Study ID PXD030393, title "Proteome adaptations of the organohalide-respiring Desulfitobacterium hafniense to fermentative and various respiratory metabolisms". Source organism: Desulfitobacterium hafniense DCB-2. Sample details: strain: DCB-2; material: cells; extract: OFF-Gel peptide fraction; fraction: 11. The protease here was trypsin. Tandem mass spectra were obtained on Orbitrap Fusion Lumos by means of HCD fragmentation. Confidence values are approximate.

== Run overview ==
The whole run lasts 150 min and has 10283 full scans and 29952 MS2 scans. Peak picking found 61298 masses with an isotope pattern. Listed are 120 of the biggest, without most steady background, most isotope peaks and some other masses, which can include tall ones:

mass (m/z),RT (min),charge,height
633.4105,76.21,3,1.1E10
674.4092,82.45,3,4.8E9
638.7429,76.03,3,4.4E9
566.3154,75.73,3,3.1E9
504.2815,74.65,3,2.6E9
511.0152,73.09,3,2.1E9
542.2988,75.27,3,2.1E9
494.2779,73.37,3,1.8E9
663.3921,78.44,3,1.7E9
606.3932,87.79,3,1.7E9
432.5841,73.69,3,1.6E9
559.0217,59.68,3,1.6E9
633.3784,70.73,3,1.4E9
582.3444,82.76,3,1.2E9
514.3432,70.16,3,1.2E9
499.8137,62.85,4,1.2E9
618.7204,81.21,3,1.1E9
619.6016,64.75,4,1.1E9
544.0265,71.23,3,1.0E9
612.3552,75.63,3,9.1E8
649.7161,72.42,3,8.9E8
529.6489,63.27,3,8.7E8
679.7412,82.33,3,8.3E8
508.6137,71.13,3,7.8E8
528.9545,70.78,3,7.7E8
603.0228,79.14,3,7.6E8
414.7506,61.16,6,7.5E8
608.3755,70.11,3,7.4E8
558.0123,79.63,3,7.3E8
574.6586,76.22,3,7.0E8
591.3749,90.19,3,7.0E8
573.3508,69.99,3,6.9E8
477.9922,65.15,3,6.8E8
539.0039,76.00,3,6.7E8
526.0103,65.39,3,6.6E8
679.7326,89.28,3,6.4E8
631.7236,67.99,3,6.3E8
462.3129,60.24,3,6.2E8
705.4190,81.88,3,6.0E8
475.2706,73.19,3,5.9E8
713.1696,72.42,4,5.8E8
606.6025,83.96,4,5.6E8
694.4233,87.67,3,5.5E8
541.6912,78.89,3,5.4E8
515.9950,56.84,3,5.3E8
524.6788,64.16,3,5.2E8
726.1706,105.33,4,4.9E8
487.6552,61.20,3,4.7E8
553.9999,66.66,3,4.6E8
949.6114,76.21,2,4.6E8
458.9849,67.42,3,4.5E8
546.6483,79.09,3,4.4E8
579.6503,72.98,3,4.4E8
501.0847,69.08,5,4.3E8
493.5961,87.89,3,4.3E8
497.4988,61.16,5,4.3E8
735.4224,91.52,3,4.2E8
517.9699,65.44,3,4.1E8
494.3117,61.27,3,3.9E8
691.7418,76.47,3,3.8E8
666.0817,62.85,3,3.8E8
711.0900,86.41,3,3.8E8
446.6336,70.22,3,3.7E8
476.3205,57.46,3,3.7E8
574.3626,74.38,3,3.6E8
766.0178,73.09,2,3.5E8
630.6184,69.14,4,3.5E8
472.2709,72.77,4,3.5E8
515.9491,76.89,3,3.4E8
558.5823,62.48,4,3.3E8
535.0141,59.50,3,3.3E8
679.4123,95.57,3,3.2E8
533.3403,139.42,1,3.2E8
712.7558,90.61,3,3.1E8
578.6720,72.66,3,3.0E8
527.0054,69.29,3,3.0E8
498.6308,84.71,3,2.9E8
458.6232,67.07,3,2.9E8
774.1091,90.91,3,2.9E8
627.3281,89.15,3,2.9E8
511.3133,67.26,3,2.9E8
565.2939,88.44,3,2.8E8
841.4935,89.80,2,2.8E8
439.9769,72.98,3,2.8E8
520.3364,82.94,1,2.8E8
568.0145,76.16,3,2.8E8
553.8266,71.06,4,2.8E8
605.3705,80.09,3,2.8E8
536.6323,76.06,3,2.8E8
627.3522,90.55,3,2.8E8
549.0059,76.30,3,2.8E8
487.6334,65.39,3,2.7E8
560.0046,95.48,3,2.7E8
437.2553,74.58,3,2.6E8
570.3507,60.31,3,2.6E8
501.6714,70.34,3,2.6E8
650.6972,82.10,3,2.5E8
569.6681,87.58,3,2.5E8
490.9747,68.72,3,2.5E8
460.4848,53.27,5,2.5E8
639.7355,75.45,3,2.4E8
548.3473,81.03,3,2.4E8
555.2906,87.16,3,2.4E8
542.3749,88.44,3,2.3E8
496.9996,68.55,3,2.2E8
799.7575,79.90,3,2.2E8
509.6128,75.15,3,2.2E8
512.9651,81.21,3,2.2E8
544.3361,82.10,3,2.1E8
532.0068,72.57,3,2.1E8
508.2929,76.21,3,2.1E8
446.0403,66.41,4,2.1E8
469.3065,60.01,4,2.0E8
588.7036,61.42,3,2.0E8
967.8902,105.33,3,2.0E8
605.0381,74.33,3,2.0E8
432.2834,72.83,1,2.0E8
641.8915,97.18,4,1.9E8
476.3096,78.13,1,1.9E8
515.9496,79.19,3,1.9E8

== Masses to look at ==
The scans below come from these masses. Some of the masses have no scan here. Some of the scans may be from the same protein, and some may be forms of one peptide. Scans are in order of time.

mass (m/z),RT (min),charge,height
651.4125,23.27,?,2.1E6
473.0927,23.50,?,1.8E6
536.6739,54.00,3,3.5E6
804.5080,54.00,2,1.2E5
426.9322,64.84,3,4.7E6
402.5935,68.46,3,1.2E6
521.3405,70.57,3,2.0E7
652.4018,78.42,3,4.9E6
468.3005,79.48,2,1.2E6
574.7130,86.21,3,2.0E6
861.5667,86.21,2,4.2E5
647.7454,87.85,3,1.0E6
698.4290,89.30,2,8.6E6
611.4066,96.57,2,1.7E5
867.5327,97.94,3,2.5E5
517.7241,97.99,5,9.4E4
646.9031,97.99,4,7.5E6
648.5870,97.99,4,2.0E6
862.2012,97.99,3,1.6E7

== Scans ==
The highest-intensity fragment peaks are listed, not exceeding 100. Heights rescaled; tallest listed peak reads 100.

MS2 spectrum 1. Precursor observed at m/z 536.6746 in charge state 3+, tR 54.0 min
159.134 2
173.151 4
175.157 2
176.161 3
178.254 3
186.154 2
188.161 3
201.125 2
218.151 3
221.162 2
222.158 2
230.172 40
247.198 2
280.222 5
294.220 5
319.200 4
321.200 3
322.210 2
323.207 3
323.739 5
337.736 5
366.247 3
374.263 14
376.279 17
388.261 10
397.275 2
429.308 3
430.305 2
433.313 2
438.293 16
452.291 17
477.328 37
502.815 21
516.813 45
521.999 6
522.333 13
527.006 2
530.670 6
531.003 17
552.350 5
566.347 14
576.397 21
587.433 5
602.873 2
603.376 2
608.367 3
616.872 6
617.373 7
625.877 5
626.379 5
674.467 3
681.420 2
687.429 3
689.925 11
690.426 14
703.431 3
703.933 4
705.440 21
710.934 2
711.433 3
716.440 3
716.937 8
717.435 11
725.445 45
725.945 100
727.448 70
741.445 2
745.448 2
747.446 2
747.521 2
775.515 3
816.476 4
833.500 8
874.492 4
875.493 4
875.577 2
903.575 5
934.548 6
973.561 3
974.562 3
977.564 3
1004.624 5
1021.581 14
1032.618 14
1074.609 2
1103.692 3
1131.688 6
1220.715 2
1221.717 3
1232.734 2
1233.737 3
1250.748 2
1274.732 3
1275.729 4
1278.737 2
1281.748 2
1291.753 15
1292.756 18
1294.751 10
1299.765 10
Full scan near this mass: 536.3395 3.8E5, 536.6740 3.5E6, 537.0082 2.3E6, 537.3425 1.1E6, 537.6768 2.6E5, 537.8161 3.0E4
Fragment assignments: 376.279 [y1]; 477.328 [y2]; 576.397 [y3]; 705.440 [y4]; 833.500 [y5]; 934.548 [y6]; 1021.581 [y7]; 587.433 [b1]; 294.220 [b1^2+]; 674.467 [b2]; 337.736 [b2^2+]; 775.515 [b3]; 388.261 [b3^2+]; 903.575 [b4]; 452.291 [b4^2+]; 1032.618 [b5]; 516.813 [b5^2+]; 1131.688 [b6]; 566.347 [b6^2+]; 1232.734 [b7]; 616.872 [b7^2+]; 687.429 [y4-H2O]; 816.476 [y5-NH3]; 747.521 [a3]; 875.577 [a4]; 1004.624 [a5]; 1103.692 [a6]; 530.670 [parent-H2O^3+]; 531.003 [parent-NH3^3+]; 230.172 [whole tag]; 617.373 [b7^2+ iso1]; 1233.737 [b7 iso1]
Peptide matches:
1. (+229.16)-K(+229.16)STQEVTK(+229.16) [secure, 99%]

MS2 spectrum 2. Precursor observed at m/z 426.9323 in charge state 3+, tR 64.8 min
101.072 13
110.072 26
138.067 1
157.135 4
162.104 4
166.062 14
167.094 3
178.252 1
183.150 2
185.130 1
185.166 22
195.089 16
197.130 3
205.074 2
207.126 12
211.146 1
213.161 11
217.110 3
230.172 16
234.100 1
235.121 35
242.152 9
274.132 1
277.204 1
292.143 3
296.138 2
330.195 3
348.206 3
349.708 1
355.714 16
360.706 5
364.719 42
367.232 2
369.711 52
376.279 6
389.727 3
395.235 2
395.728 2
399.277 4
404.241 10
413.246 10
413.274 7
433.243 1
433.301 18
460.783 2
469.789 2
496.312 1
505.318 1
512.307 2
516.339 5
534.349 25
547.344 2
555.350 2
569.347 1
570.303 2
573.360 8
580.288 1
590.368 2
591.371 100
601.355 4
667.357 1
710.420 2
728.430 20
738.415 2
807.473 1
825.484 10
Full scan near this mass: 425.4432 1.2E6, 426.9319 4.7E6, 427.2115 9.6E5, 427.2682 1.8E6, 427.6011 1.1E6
Fragment assignments: 376.279 [y1]; 433.301 [y2]; 534.349 [y3]; 591.371 [y4]; 728.430 [y5]; 364.719 [y5^2+]; 825.484 [y6]; 413.246 [y6^2+]; 469.789 [y7^2+]; 242.152 [b3]; 516.339 [y3-H2O]; 573.360 [y4-H2O]; 710.420 [y5-H2O]; 355.714 [y5-H2O^2+]; 807.473 [y6-H2O]; 404.241 [y6-H2O^2+]; 460.783 [y7-H2O^2+]; 101.072 [a2]; 157.135 [int AL-CO]; 167.094 [int HG-CO]; 183.150 [int LP-CO]; 185.130 [int AL]; 185.166 [int LV-CO]; 195.089 [int HG]; 207.126 [int PH-CO]; 211.146 [int LP]; 213.161 [int LV]; 235.121 [int PH]; 292.143 [int PHG]; 296.138 [int HGT]; 348.206 [int LPH]; 110.072 [immonium H]; 230.172 [whole tag]
Peptide matches:
1. GALVLPHGTGK(+229.16) [secure, 99%]

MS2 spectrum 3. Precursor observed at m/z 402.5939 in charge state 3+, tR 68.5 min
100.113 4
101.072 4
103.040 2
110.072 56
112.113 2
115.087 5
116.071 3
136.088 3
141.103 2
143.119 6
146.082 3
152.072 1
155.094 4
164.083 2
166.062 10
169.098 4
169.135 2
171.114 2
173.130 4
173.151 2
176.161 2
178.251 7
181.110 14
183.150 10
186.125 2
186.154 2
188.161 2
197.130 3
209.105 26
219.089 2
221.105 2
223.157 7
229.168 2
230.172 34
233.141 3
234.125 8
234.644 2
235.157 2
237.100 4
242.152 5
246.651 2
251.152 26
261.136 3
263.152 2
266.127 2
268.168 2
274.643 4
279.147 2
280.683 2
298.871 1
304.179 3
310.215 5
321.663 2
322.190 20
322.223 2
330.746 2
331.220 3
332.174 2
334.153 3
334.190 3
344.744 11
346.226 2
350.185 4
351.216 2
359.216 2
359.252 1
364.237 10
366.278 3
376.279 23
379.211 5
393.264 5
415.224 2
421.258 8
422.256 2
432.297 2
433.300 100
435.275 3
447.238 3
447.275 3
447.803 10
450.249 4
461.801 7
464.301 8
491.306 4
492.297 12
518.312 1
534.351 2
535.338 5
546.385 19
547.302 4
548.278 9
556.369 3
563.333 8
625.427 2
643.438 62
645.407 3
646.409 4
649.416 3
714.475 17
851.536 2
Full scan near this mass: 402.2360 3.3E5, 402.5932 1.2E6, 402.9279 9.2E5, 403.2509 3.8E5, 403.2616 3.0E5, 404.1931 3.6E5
Fragment assignments: 376.279 [y1]; 433.300 [y2]; 546.385 [y3]; 643.438 [y4]; 322.223 [y4^2+]; 714.475 [y5]; 851.536 [y6]; 242.152 [b3]; 492.297 [b5]; 246.651 [b5^2+]; 563.333 [b6]; 359.252 [y1-NH3]; 625.427 [y4-H2O]; 101.072 [a2]; 464.301 [a5]; 535.338 [a6]; 141.103 [int AP-CO]; 143.119 [int GI-CO]; 169.098 [int AP]; 171.114 [int GI]; 181.110 [int HA-CO]; 209.105 [int HA]; 223.157 [int IH-CO]; 251.152 [int IH]; 268.168 [int PIG]; 322.190 [int IHA]; 364.237 [int IIH]; 421.258 [int GIIH]; 435.275 [int IIHA]; 110.072 [immonium H]; 230.172 [whole tag]
Peptide matches:
1. AGIIHAPIGK(+229.16) [secure, 99%]

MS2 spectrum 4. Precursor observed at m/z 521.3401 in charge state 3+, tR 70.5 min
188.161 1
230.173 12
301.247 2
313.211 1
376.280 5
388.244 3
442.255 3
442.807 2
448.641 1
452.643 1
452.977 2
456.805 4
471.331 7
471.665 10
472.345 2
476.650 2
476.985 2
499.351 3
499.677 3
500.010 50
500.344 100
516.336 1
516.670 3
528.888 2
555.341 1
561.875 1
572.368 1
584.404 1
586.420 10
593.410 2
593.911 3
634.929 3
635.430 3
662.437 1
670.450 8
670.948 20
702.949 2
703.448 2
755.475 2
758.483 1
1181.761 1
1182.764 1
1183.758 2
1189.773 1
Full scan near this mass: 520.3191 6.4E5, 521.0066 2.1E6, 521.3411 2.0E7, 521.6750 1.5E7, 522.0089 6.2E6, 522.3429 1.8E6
Fragment assignments: 376.280 [y1]; 586.420 [y3]; 472.345 [y4^2+]; 528.888 [y5^2+]; 593.410 [y6^2+]; 584.404 [y6-H2O^2+]; 442.255 [b2-CH4SO]; 555.341 [b3-CH4SO]; 500.010 [parent-CH4SO^3+]; 230.173 [whole tag]; 593.911 [y6^2+ iso1]
Peptide matches:
1. (+229.16)-M(+15.99)ELK(+229.16)PIK(+229.16) [probable, 90%]

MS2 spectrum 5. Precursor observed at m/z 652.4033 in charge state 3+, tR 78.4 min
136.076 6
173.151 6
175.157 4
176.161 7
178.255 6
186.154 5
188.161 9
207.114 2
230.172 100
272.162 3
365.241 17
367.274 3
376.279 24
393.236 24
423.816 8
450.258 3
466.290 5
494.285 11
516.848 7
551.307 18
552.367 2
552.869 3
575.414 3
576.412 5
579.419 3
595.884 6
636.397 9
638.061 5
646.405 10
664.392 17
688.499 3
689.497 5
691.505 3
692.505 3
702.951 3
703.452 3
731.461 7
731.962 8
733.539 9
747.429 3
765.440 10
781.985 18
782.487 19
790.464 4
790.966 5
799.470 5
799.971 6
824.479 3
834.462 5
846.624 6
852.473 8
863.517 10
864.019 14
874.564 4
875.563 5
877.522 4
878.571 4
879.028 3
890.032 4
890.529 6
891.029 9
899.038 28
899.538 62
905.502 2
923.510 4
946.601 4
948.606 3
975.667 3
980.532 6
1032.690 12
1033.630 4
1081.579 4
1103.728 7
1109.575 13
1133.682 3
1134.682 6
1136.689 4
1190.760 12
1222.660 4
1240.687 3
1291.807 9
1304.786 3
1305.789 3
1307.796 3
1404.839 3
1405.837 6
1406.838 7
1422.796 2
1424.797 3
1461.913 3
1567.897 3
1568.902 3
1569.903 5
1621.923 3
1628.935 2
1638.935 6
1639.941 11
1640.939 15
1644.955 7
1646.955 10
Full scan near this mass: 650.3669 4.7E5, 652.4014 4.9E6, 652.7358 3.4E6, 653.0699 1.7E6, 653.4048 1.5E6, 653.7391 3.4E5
Fragment assignments: 376.279 [y1]; 733.539 [y2]; 367.274 [y2^2+]; 846.624 [y3]; 423.816 [y3^2+]; 975.667 [y4]; 1032.690 [y5]; 516.848 [y5^2+]; 1103.728 [y6]; 552.367 [y6^2+]; 1190.760 [y7]; 595.884 [y7^2+]; 1291.807 [y8]; 646.405 [y8^2+]; 702.951 [y9^2+]; 1461.913 [y10]; 731.461 [y10^2+]; 781.985 [y11^2+]; 393.236 [b1]; 494.285 [b2]; 551.307 [b3]; 664.392 [b4]; 765.440 [b5]; 852.473 [b6]; 923.510 [b7]; 980.532 [b8]; 1109.575 [b9]; 1222.660 [b10]; 790.464 [b11^2+]; 747.429 [b5-H2O]; 834.462 [b6-H2O]; 905.502 [b7-H2O]; 365.241 [a1]; 466.290 [a2]; 636.397 [a4]; 824.479 [a6]; 1081.579 [a9]; 272.162 [int TGL]; 136.076 [immonium Y]; 230.172 [whole tag]; 552.869 [y6^2+ iso1]; 703.452 [y9^2+ iso1]; 731.962 [y10^2+ iso1]; 782.487 [y11^2+ iso1]; 790.966 [b11^2+ iso1]
Peptide matches:
1. (+229.16)-YTGLTSAGELK(+229.16)K(+229.16) [secure, 99%]

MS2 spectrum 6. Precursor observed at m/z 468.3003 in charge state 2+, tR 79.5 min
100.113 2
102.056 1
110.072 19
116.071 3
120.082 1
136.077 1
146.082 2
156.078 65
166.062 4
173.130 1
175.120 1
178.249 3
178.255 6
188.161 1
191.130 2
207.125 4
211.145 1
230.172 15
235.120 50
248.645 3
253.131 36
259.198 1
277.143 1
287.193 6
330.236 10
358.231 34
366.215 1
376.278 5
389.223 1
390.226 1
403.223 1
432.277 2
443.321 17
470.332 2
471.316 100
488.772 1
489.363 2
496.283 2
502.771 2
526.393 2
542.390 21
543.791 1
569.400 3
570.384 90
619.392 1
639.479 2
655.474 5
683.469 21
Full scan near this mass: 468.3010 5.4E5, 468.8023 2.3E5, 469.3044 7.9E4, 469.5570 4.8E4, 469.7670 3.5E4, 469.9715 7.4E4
Fragment assignments: 156.078 [y1]; 253.131 [y2]; 366.215 [y3]; 287.193 [b1]; 358.231 [b2]; 471.316 [b3]; 570.384 [b4]; 683.469 [b5]; 235.120 [y2-H2O]; 259.198 [a1]; 330.236 [a2]; 443.321 [a3]; 542.390 [a4]; 655.474 [a5]; 211.145 [int LP]; 110.072 [immonium H]; 230.172 [whole tag]
Peptide matches:
1. (+229.16)-GALVLPH [secure, 98%]

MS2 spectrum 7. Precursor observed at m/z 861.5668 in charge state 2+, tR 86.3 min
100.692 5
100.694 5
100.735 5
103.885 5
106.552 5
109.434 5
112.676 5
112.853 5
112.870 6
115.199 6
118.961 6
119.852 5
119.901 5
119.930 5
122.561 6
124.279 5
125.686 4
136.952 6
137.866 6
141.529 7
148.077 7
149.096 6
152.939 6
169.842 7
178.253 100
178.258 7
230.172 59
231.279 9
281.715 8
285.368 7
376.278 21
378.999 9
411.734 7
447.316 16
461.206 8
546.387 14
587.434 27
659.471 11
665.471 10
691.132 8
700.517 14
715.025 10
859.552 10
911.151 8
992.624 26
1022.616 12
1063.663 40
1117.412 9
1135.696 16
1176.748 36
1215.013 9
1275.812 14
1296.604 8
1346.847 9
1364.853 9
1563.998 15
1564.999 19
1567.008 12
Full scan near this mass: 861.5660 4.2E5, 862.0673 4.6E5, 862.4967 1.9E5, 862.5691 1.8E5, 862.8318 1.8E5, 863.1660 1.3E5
Fragment assignments: 376.278 [y1]; 447.316 [y2]; 546.387 [y3]; 659.471 [y4]; 859.552 [y6]; 1022.616 [y7]; 1135.696 [y8]; 587.434 [b1]; 700.517 [b2]; 992.624 [b4]; 1063.663 [b5]; 1176.748 [b6]; 1275.812 [b7]; 1346.847 [b8]; 230.172 [whole tag]
Peptide matches:
1. (+229.16)-K(+229.16)IYEAIVAK(+229.16) [secure, 99%]

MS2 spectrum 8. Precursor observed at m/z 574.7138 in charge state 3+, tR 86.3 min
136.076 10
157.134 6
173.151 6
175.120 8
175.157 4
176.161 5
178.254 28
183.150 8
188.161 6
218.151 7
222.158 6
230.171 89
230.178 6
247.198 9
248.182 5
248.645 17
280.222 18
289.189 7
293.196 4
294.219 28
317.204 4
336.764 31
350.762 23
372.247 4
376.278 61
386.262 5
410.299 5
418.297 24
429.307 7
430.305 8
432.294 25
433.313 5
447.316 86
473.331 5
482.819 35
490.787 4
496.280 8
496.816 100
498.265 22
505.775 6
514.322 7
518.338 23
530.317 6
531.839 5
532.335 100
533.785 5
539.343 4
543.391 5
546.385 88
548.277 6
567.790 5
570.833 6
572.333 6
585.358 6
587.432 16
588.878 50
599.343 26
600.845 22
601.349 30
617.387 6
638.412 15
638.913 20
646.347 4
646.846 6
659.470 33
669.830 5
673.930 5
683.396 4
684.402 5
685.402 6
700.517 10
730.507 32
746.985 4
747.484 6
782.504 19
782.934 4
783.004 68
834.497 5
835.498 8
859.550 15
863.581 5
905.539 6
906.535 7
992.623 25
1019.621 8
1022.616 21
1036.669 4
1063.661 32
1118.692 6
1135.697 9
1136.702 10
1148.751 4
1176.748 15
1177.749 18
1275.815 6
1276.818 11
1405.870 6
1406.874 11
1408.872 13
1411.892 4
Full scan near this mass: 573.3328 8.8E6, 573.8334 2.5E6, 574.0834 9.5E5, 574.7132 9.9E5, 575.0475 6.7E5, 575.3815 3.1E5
Same neutral mass as scan 7, at another charge and at about the same time. Recurring here: that scan's b7, y1, y2, y3, y4, y6, y7 and y8.
Fragment assignments: 376.278 [y1]; 447.316 [y2]; 546.385 [y3]; 659.470 [y4]; 730.507 [y5]; 859.550 [y6]; 1022.616 [y7]; 1135.697 [y8]; 587.432 [b1]; 294.219 [b1^2+]; 700.517 [b2]; 350.762 [b2^2+]; 863.581 [b3]; 432.294 [b3^2+]; 992.623 [b4]; 496.816 [b4^2+]; 1063.661 [b5]; 532.335 [b5^2+]; 1176.748 [b6]; 588.878 [b6^2+]; 1275.815 [b7]; 638.412 [b7^2+]; 673.930 [b8^2+]; 429.307 [y2-H2O]; 1148.751 [a6]; 136.076 [immonium Y]; 230.171 [whole tag]; 638.913 [b7^2+ iso1]; 1136.702 [y8 iso1]; 1177.749 [b6 iso1]
Peptide matches:
1. (+229.16)-K(+229.16)IYEAIVAK(+229.16) [secure, 99%]

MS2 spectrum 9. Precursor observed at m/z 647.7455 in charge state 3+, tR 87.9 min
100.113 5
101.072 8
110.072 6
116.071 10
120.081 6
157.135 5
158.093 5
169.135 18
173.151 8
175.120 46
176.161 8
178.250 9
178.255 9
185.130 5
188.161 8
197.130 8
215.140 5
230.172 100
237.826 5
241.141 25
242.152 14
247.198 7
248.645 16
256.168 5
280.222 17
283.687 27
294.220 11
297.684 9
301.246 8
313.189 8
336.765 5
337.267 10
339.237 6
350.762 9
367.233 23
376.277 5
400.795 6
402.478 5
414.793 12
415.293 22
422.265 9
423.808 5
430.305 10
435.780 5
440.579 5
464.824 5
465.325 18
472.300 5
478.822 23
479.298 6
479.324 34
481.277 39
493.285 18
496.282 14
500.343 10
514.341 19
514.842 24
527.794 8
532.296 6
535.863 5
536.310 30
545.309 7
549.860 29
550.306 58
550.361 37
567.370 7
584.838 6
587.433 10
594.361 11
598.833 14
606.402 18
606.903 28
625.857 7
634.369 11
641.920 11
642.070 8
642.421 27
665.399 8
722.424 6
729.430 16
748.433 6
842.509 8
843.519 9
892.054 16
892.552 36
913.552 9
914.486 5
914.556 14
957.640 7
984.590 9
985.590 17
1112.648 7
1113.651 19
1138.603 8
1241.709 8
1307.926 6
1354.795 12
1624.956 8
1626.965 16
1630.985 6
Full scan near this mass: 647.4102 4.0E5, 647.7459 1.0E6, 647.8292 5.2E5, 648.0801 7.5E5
Fragment assignments: 175.120 [y1]; 545.309 [y4]; 729.430 [y6]; 842.509 [y7]; 913.552 [y8]; 984.590 [y9]; 1112.648 [y10]; 587.433 [b1]; 294.220 [b1^2+]; 350.762 [b2^2+]; 414.793 [b3^2+]; 478.822 [b4^2+]; 514.341 [b5^2+]; 549.860 [b6^2+]; 606.402 [b7^2+]; 641.920 [b8^2+]; 158.093 [y1-NH3]; 101.072 [immonium Q]; 230.172 [whole tag]; 415.293 [b3^2+ iso1]; 479.324 [b4^2+ iso1]; 514.842 [b5^2+ iso1]; 550.361 [b6^2+ iso1]; 606.903 [b7^2+ iso1]; 642.421 [b8^2+ iso1]; 843.519 [y7 iso1]; 914.556 [y8 iso1]; 985.590 [y9 iso1]; 1113.651 [y10 iso1]
Peptide matches:
1. (+229.16)-K(+229.16)LQQAALAIQLER via the M+1 peak [secure, 99%]

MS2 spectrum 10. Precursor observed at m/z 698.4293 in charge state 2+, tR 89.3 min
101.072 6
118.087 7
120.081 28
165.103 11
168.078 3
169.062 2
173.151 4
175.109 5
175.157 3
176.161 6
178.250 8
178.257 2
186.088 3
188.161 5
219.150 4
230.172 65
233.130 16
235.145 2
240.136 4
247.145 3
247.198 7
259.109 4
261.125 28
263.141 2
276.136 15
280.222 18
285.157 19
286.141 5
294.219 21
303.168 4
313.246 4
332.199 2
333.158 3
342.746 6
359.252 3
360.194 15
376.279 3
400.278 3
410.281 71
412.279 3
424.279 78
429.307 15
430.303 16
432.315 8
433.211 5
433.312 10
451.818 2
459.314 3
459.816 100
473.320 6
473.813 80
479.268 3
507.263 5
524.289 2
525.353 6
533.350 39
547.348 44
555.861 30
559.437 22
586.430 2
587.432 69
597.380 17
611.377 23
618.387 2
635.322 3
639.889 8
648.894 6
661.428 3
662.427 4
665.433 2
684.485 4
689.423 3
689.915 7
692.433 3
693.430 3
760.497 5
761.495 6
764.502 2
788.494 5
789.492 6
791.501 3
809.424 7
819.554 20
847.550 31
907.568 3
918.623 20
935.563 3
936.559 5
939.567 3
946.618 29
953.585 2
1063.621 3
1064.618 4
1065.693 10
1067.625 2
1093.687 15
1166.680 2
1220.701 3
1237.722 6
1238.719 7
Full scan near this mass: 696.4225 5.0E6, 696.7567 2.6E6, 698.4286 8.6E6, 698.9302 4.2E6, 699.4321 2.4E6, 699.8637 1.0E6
Fragment assignments: 118.087 [y1]; 175.109 [y2]; 303.168 [y3]; 809.424 [y7]; 587.432 [b1]; 684.485 [b2]; 847.550 [b3]; 946.618 [b4]; 473.813 [b4^2+]; 1093.687 [b5]; 547.348 [b5^2+]; 611.377 [b6^2+]; 639.889 [b7^2+]; 285.157 [y3-H2O]; 286.141 [y3-NH3]; 433.211 [y4-NH3]; 559.437 [a1]; 819.554 [a3]; 918.623 [a4]; 1065.693 [a5]; 689.423 [parent-H2O^2+]; 689.915 [parent-NH3^2+]; 333.158 [int FQG]; 360.194 [int PYV]; 507.263 [int PYVF]; 635.322 [int PYVFQ]; 101.072 [immonium Q]; 120.081 [immonium F]; 230.172 [whole tag]
Peptide matches:
1. (+229.16)-K(+229.16)PYVFQGV [secure, 99%]

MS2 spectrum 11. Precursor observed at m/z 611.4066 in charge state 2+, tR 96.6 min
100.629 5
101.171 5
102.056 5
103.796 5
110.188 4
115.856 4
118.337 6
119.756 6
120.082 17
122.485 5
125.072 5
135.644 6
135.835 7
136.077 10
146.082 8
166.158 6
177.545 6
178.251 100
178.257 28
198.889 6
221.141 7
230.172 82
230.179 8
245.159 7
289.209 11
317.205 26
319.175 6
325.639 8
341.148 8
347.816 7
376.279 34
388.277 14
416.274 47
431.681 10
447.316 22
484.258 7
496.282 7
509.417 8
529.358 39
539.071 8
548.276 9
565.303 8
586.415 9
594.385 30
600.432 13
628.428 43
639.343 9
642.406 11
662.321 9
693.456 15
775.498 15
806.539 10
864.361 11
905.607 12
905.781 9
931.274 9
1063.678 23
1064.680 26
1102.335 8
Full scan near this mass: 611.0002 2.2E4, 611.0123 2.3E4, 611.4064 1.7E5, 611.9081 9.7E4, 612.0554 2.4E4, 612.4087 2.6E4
Fragment assignments: 376.279 [y1]; 447.316 [y2]; 594.385 [y3]; 693.456 [y4]; 806.539 [y5]; 905.607 [y6]; 317.205 [b1]; 416.274 [b2]; 529.358 [b3]; 628.428 [b4]; 775.498 [b5]; 289.209 [a1]; 388.277 [a2]; 600.432 [a4]; 120.082 [immonium F]; 230.172 [whole tag]
Peptide matches:
1. (+229.16)-SVLVFAK(+229.16) [secure, 99%]

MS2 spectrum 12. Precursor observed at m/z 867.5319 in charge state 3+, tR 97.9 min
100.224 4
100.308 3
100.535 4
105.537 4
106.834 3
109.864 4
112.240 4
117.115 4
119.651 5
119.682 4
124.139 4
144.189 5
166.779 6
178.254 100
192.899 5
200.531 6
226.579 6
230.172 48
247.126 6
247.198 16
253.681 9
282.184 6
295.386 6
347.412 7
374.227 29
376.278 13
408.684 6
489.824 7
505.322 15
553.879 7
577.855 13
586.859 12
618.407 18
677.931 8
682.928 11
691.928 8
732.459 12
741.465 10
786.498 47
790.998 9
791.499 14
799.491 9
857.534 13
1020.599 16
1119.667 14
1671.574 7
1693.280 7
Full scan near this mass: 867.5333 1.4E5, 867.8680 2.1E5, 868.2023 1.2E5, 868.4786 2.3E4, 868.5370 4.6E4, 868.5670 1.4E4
Fragment assignments: no ion series assigned
Peptide matches: no peptide assigned

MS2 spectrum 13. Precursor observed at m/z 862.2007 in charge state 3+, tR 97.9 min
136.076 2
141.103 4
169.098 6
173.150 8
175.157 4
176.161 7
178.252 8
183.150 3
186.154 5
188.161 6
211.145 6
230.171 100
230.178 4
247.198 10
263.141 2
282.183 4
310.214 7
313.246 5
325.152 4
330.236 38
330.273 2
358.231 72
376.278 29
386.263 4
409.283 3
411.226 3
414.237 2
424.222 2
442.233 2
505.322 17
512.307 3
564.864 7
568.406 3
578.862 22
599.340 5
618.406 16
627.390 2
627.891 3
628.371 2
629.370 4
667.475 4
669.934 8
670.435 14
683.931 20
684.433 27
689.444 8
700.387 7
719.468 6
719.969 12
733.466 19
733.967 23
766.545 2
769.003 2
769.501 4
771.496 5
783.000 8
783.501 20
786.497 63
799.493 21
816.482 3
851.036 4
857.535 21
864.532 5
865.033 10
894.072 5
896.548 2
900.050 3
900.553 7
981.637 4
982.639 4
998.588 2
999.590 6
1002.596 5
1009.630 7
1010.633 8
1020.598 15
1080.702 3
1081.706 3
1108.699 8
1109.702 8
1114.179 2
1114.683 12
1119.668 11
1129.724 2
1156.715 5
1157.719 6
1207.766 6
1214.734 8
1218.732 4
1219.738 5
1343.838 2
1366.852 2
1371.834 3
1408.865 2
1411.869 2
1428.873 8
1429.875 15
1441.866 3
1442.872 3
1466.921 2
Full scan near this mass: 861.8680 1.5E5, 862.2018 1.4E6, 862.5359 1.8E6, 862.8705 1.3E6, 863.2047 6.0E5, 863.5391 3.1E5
Fragment assignments: 376.278 [y1]; 505.322 [y2]; 618.406 [y3]; 689.444 [y4]; 786.497 [y5]; 857.535 [y6]; 1020.598 [y7]; 1119.668 [y8]; 1218.732 [y9]; 1428.873 [y11]; 1114.179 [y17^2+]; 358.231 [b1]; 512.307 [b3]; 599.340 [b4]; 700.387 [b5]; 1156.715 [b7]; 578.862 [b7^2+]; 627.390 [b8^2+]; 1366.852 [b9]; 683.931 [b9^2+]; 733.466 [b10^2+]; 783.000 [b11^2+]; 864.532 [b12^2+]; 900.050 [b13^2+]; 1002.596 [y7-H2O]; 330.236 [a1]; 141.103 [int AP-CO]; 169.098 [int AP]; 183.150 [int PL-CO]; 211.145 [int PL]; 263.141 [int VY]; 282.183 [int PAL]; 310.214 [int PLV]; 409.283 [int PLVV]; 411.226 [int PALE]; 442.233 [int PGSTV]; 568.406 [int K(+229.16)PL]; 667.475 [int VK(+229.16)PL]; 799.493 [int PGSTVK(+229.16)]; 136.076 [immonium Y]; 230.171 [whole tag]; 627.891 [b8^2+ iso1]; 684.433 [b9^2+ iso1]; 733.967 [b10^2+ iso1]; 865.033 [b12^2+ iso1]; 1157.719 [b7 iso1]; 1219.738 [y9 iso1]
Peptide matches:
1. (+229.16)-QPGSTVK(+229.16)PLVVYAPALEK(+229.16) [secure, 99%]

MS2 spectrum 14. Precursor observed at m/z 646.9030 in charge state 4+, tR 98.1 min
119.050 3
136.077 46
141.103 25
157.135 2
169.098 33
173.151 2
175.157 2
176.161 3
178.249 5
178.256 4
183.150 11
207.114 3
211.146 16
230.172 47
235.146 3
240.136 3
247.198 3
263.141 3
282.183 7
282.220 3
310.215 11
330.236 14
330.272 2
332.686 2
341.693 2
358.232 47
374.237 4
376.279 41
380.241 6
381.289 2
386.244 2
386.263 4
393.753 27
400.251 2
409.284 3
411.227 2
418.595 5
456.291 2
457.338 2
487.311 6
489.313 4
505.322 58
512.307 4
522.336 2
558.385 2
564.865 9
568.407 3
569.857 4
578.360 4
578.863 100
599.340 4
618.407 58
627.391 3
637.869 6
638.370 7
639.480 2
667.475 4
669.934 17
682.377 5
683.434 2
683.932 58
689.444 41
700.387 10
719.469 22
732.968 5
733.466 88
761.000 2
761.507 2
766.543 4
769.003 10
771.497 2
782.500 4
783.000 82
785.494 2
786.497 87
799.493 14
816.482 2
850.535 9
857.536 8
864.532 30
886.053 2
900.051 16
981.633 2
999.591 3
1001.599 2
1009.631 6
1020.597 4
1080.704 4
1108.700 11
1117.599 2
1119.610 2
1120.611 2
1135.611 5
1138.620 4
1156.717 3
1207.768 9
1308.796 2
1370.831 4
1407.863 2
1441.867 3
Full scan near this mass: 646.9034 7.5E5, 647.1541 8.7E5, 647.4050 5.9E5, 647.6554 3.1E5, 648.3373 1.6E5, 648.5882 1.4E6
Same neutral mass as scan 13, in a different charge state and at about the same time. Shared peaks include scan 13's b13^2+, y1, y2, y3, y4, y5, y6 and y7.
Fragment assignments: 376.279 [y1]; 505.322 [y2]; 618.407 [y3]; 689.444 [y4]; 786.497 [y5]; 393.753 [y5^2+]; 857.536 [y6]; 1020.597 [y7]; 358.232 [b1]; 512.307 [b3]; 599.340 [b4]; 700.387 [b5]; 1156.717 [b7]; 578.863 [b7^2+]; 627.391 [b8^2+]; 683.932 [b9^2+]; 733.466 [b10^2+]; 783.000 [b11^2+]; 864.532 [b12^2+]; 900.051 [b13^2+]; 487.311 [y2-H2O]; 682.377 [b5-H2O]; 569.857 [b7-H2O^2+]; 330.236 [a1]; 141.103 [int AP-CO]; 169.098 [int AP]; 183.150 [int PL-CO]; 211.146 [int PL]; 235.146 [int VY-CO]; 240.136 [int APA]; 263.141 [int VY]; 282.183 [int PAL]; 310.215 [int PLV]; 409.284 [int PLVV]; 411.227 [int PALE]; 457.338 [int VK(+229.16)]; 558.385 [int TVK(+229.16)]; 568.407 [int K(+229.16)PL]; 667.475 [int VK(+229.16)PL]; 799.493 [int PGSTVK(+229.16)]; 136.077 [immonium Y]; 230.172 [whole tag]
Peptide matches:
1. (+229.16)-QPGSTVK(+229.16)PLVVYAPALEK(+229.16) [secure, 99%]

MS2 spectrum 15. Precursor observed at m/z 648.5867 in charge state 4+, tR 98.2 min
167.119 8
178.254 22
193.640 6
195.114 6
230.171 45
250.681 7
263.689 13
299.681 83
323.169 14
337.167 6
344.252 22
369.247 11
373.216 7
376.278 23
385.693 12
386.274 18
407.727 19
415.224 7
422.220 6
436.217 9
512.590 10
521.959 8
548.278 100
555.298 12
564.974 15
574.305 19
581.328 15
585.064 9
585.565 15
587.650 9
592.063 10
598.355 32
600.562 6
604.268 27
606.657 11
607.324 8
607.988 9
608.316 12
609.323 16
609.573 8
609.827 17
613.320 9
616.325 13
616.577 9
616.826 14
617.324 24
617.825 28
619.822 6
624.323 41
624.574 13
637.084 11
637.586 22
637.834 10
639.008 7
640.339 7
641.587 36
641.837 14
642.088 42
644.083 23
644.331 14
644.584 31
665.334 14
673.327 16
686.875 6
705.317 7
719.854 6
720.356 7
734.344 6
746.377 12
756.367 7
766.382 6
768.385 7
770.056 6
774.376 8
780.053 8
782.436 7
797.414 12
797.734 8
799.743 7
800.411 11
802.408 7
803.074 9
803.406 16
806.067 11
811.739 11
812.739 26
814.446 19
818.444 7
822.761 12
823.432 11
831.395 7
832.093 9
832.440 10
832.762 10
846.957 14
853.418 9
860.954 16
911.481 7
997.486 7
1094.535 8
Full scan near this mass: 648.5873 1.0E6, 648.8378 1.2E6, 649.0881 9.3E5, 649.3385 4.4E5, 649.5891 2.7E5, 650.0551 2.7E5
Fragment assignments: no ion series assigned
Peptide matches: unidentified

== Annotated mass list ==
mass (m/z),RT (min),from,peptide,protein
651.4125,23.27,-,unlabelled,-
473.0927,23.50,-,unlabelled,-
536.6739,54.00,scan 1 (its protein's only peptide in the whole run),(+229.16)-K(+229.16)STQEVTK(+229.16),Sec-independent translocation protein mttA/Hcf106 (B8G2N0) (rests on one peptide)
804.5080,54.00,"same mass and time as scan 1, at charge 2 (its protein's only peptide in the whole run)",(+229.16)-K(+229.16)STQEVTK(+229.16),Sec-independent translocation protein mttA/Hcf106 (B8G2N0) (rests on one peptide)
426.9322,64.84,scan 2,GALVLPHGTGK(+229.16),rplA
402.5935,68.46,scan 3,AGIIHAPIGK(+229.16),rplA
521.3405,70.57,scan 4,(+229.16)-M(+15.99)ELK(+229.16)PIK(+229.16),GntR domain protein (B8FPJ0)
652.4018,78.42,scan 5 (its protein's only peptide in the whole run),(+229.16)-YTGLTSAGELK(+229.16)K(+229.16),"Efflux transporter, RND family, MFP subunit (B8G1J9) (rests on one peptide)"
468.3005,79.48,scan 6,(+229.16)-GALVLPH,rplA
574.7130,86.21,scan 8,(+229.16)-K(+229.16)IYEAIVAK(+229.16),GntR domain protein (B8FPJ0)
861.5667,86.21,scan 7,(+229.16)-K(+229.16)IYEAIVAK(+229.16),GntR domain protein (B8FPJ0)
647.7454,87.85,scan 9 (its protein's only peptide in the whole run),(+229.16)-K(+229.16)LQQAALAIQLER via the M+1 peak,Penicillin-binding protein 1A (B8G0N4) (rests on one peptide)
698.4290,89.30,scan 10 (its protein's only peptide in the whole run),(+229.16)-K(+229.16)PYVFQGV,gmk (rests on one peptide)
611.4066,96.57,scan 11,(+229.16)-SVLVFAK(+229.16),rplA
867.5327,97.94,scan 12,unlabelled,-
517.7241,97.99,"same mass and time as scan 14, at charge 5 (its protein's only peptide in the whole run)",(+229.16)-QPGSTVK(+229.16)PLVVYAPALEK(+229.16),Penicillin-binding protein 1A (B8G0N4) (rests on one peptide)
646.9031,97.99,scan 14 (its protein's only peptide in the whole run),(+229.16)-QPGSTVK(+229.16)PLVVYAPALEK(+229.16),Penicillin-binding protein 1A (B8G0N4) (rests on one peptide)
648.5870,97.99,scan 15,unlabelled,-
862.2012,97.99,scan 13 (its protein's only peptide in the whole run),(+229.16)-QPGSTVK(+229.16)PLVVYAPALEK(+229.16),Penicillin-binding protein 1A (B8G0N4) (rests on one peptide)

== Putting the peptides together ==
- Scans 2, 3, 6 and 11: 4 peptides of Large ribosomal subunit protein uL1 (rplA, B8G1V1). These scans cover residues 61-71, 74-80 and 168-177 of its 230 residues.
- Scans 4, 7 and 8: 2 peptides of GntR domain protein (Dhaf_3404, B8FPJ0). These scans cover residues 1-7 and 202-210 of its 245 residues.
- Scans 9, 13 and 14: 2 peptides of Penicillin-binding protein 1A (Dhaf_0235, B8G0N4). These scans cover residues 161-173 and 392-409 of its 880 residues.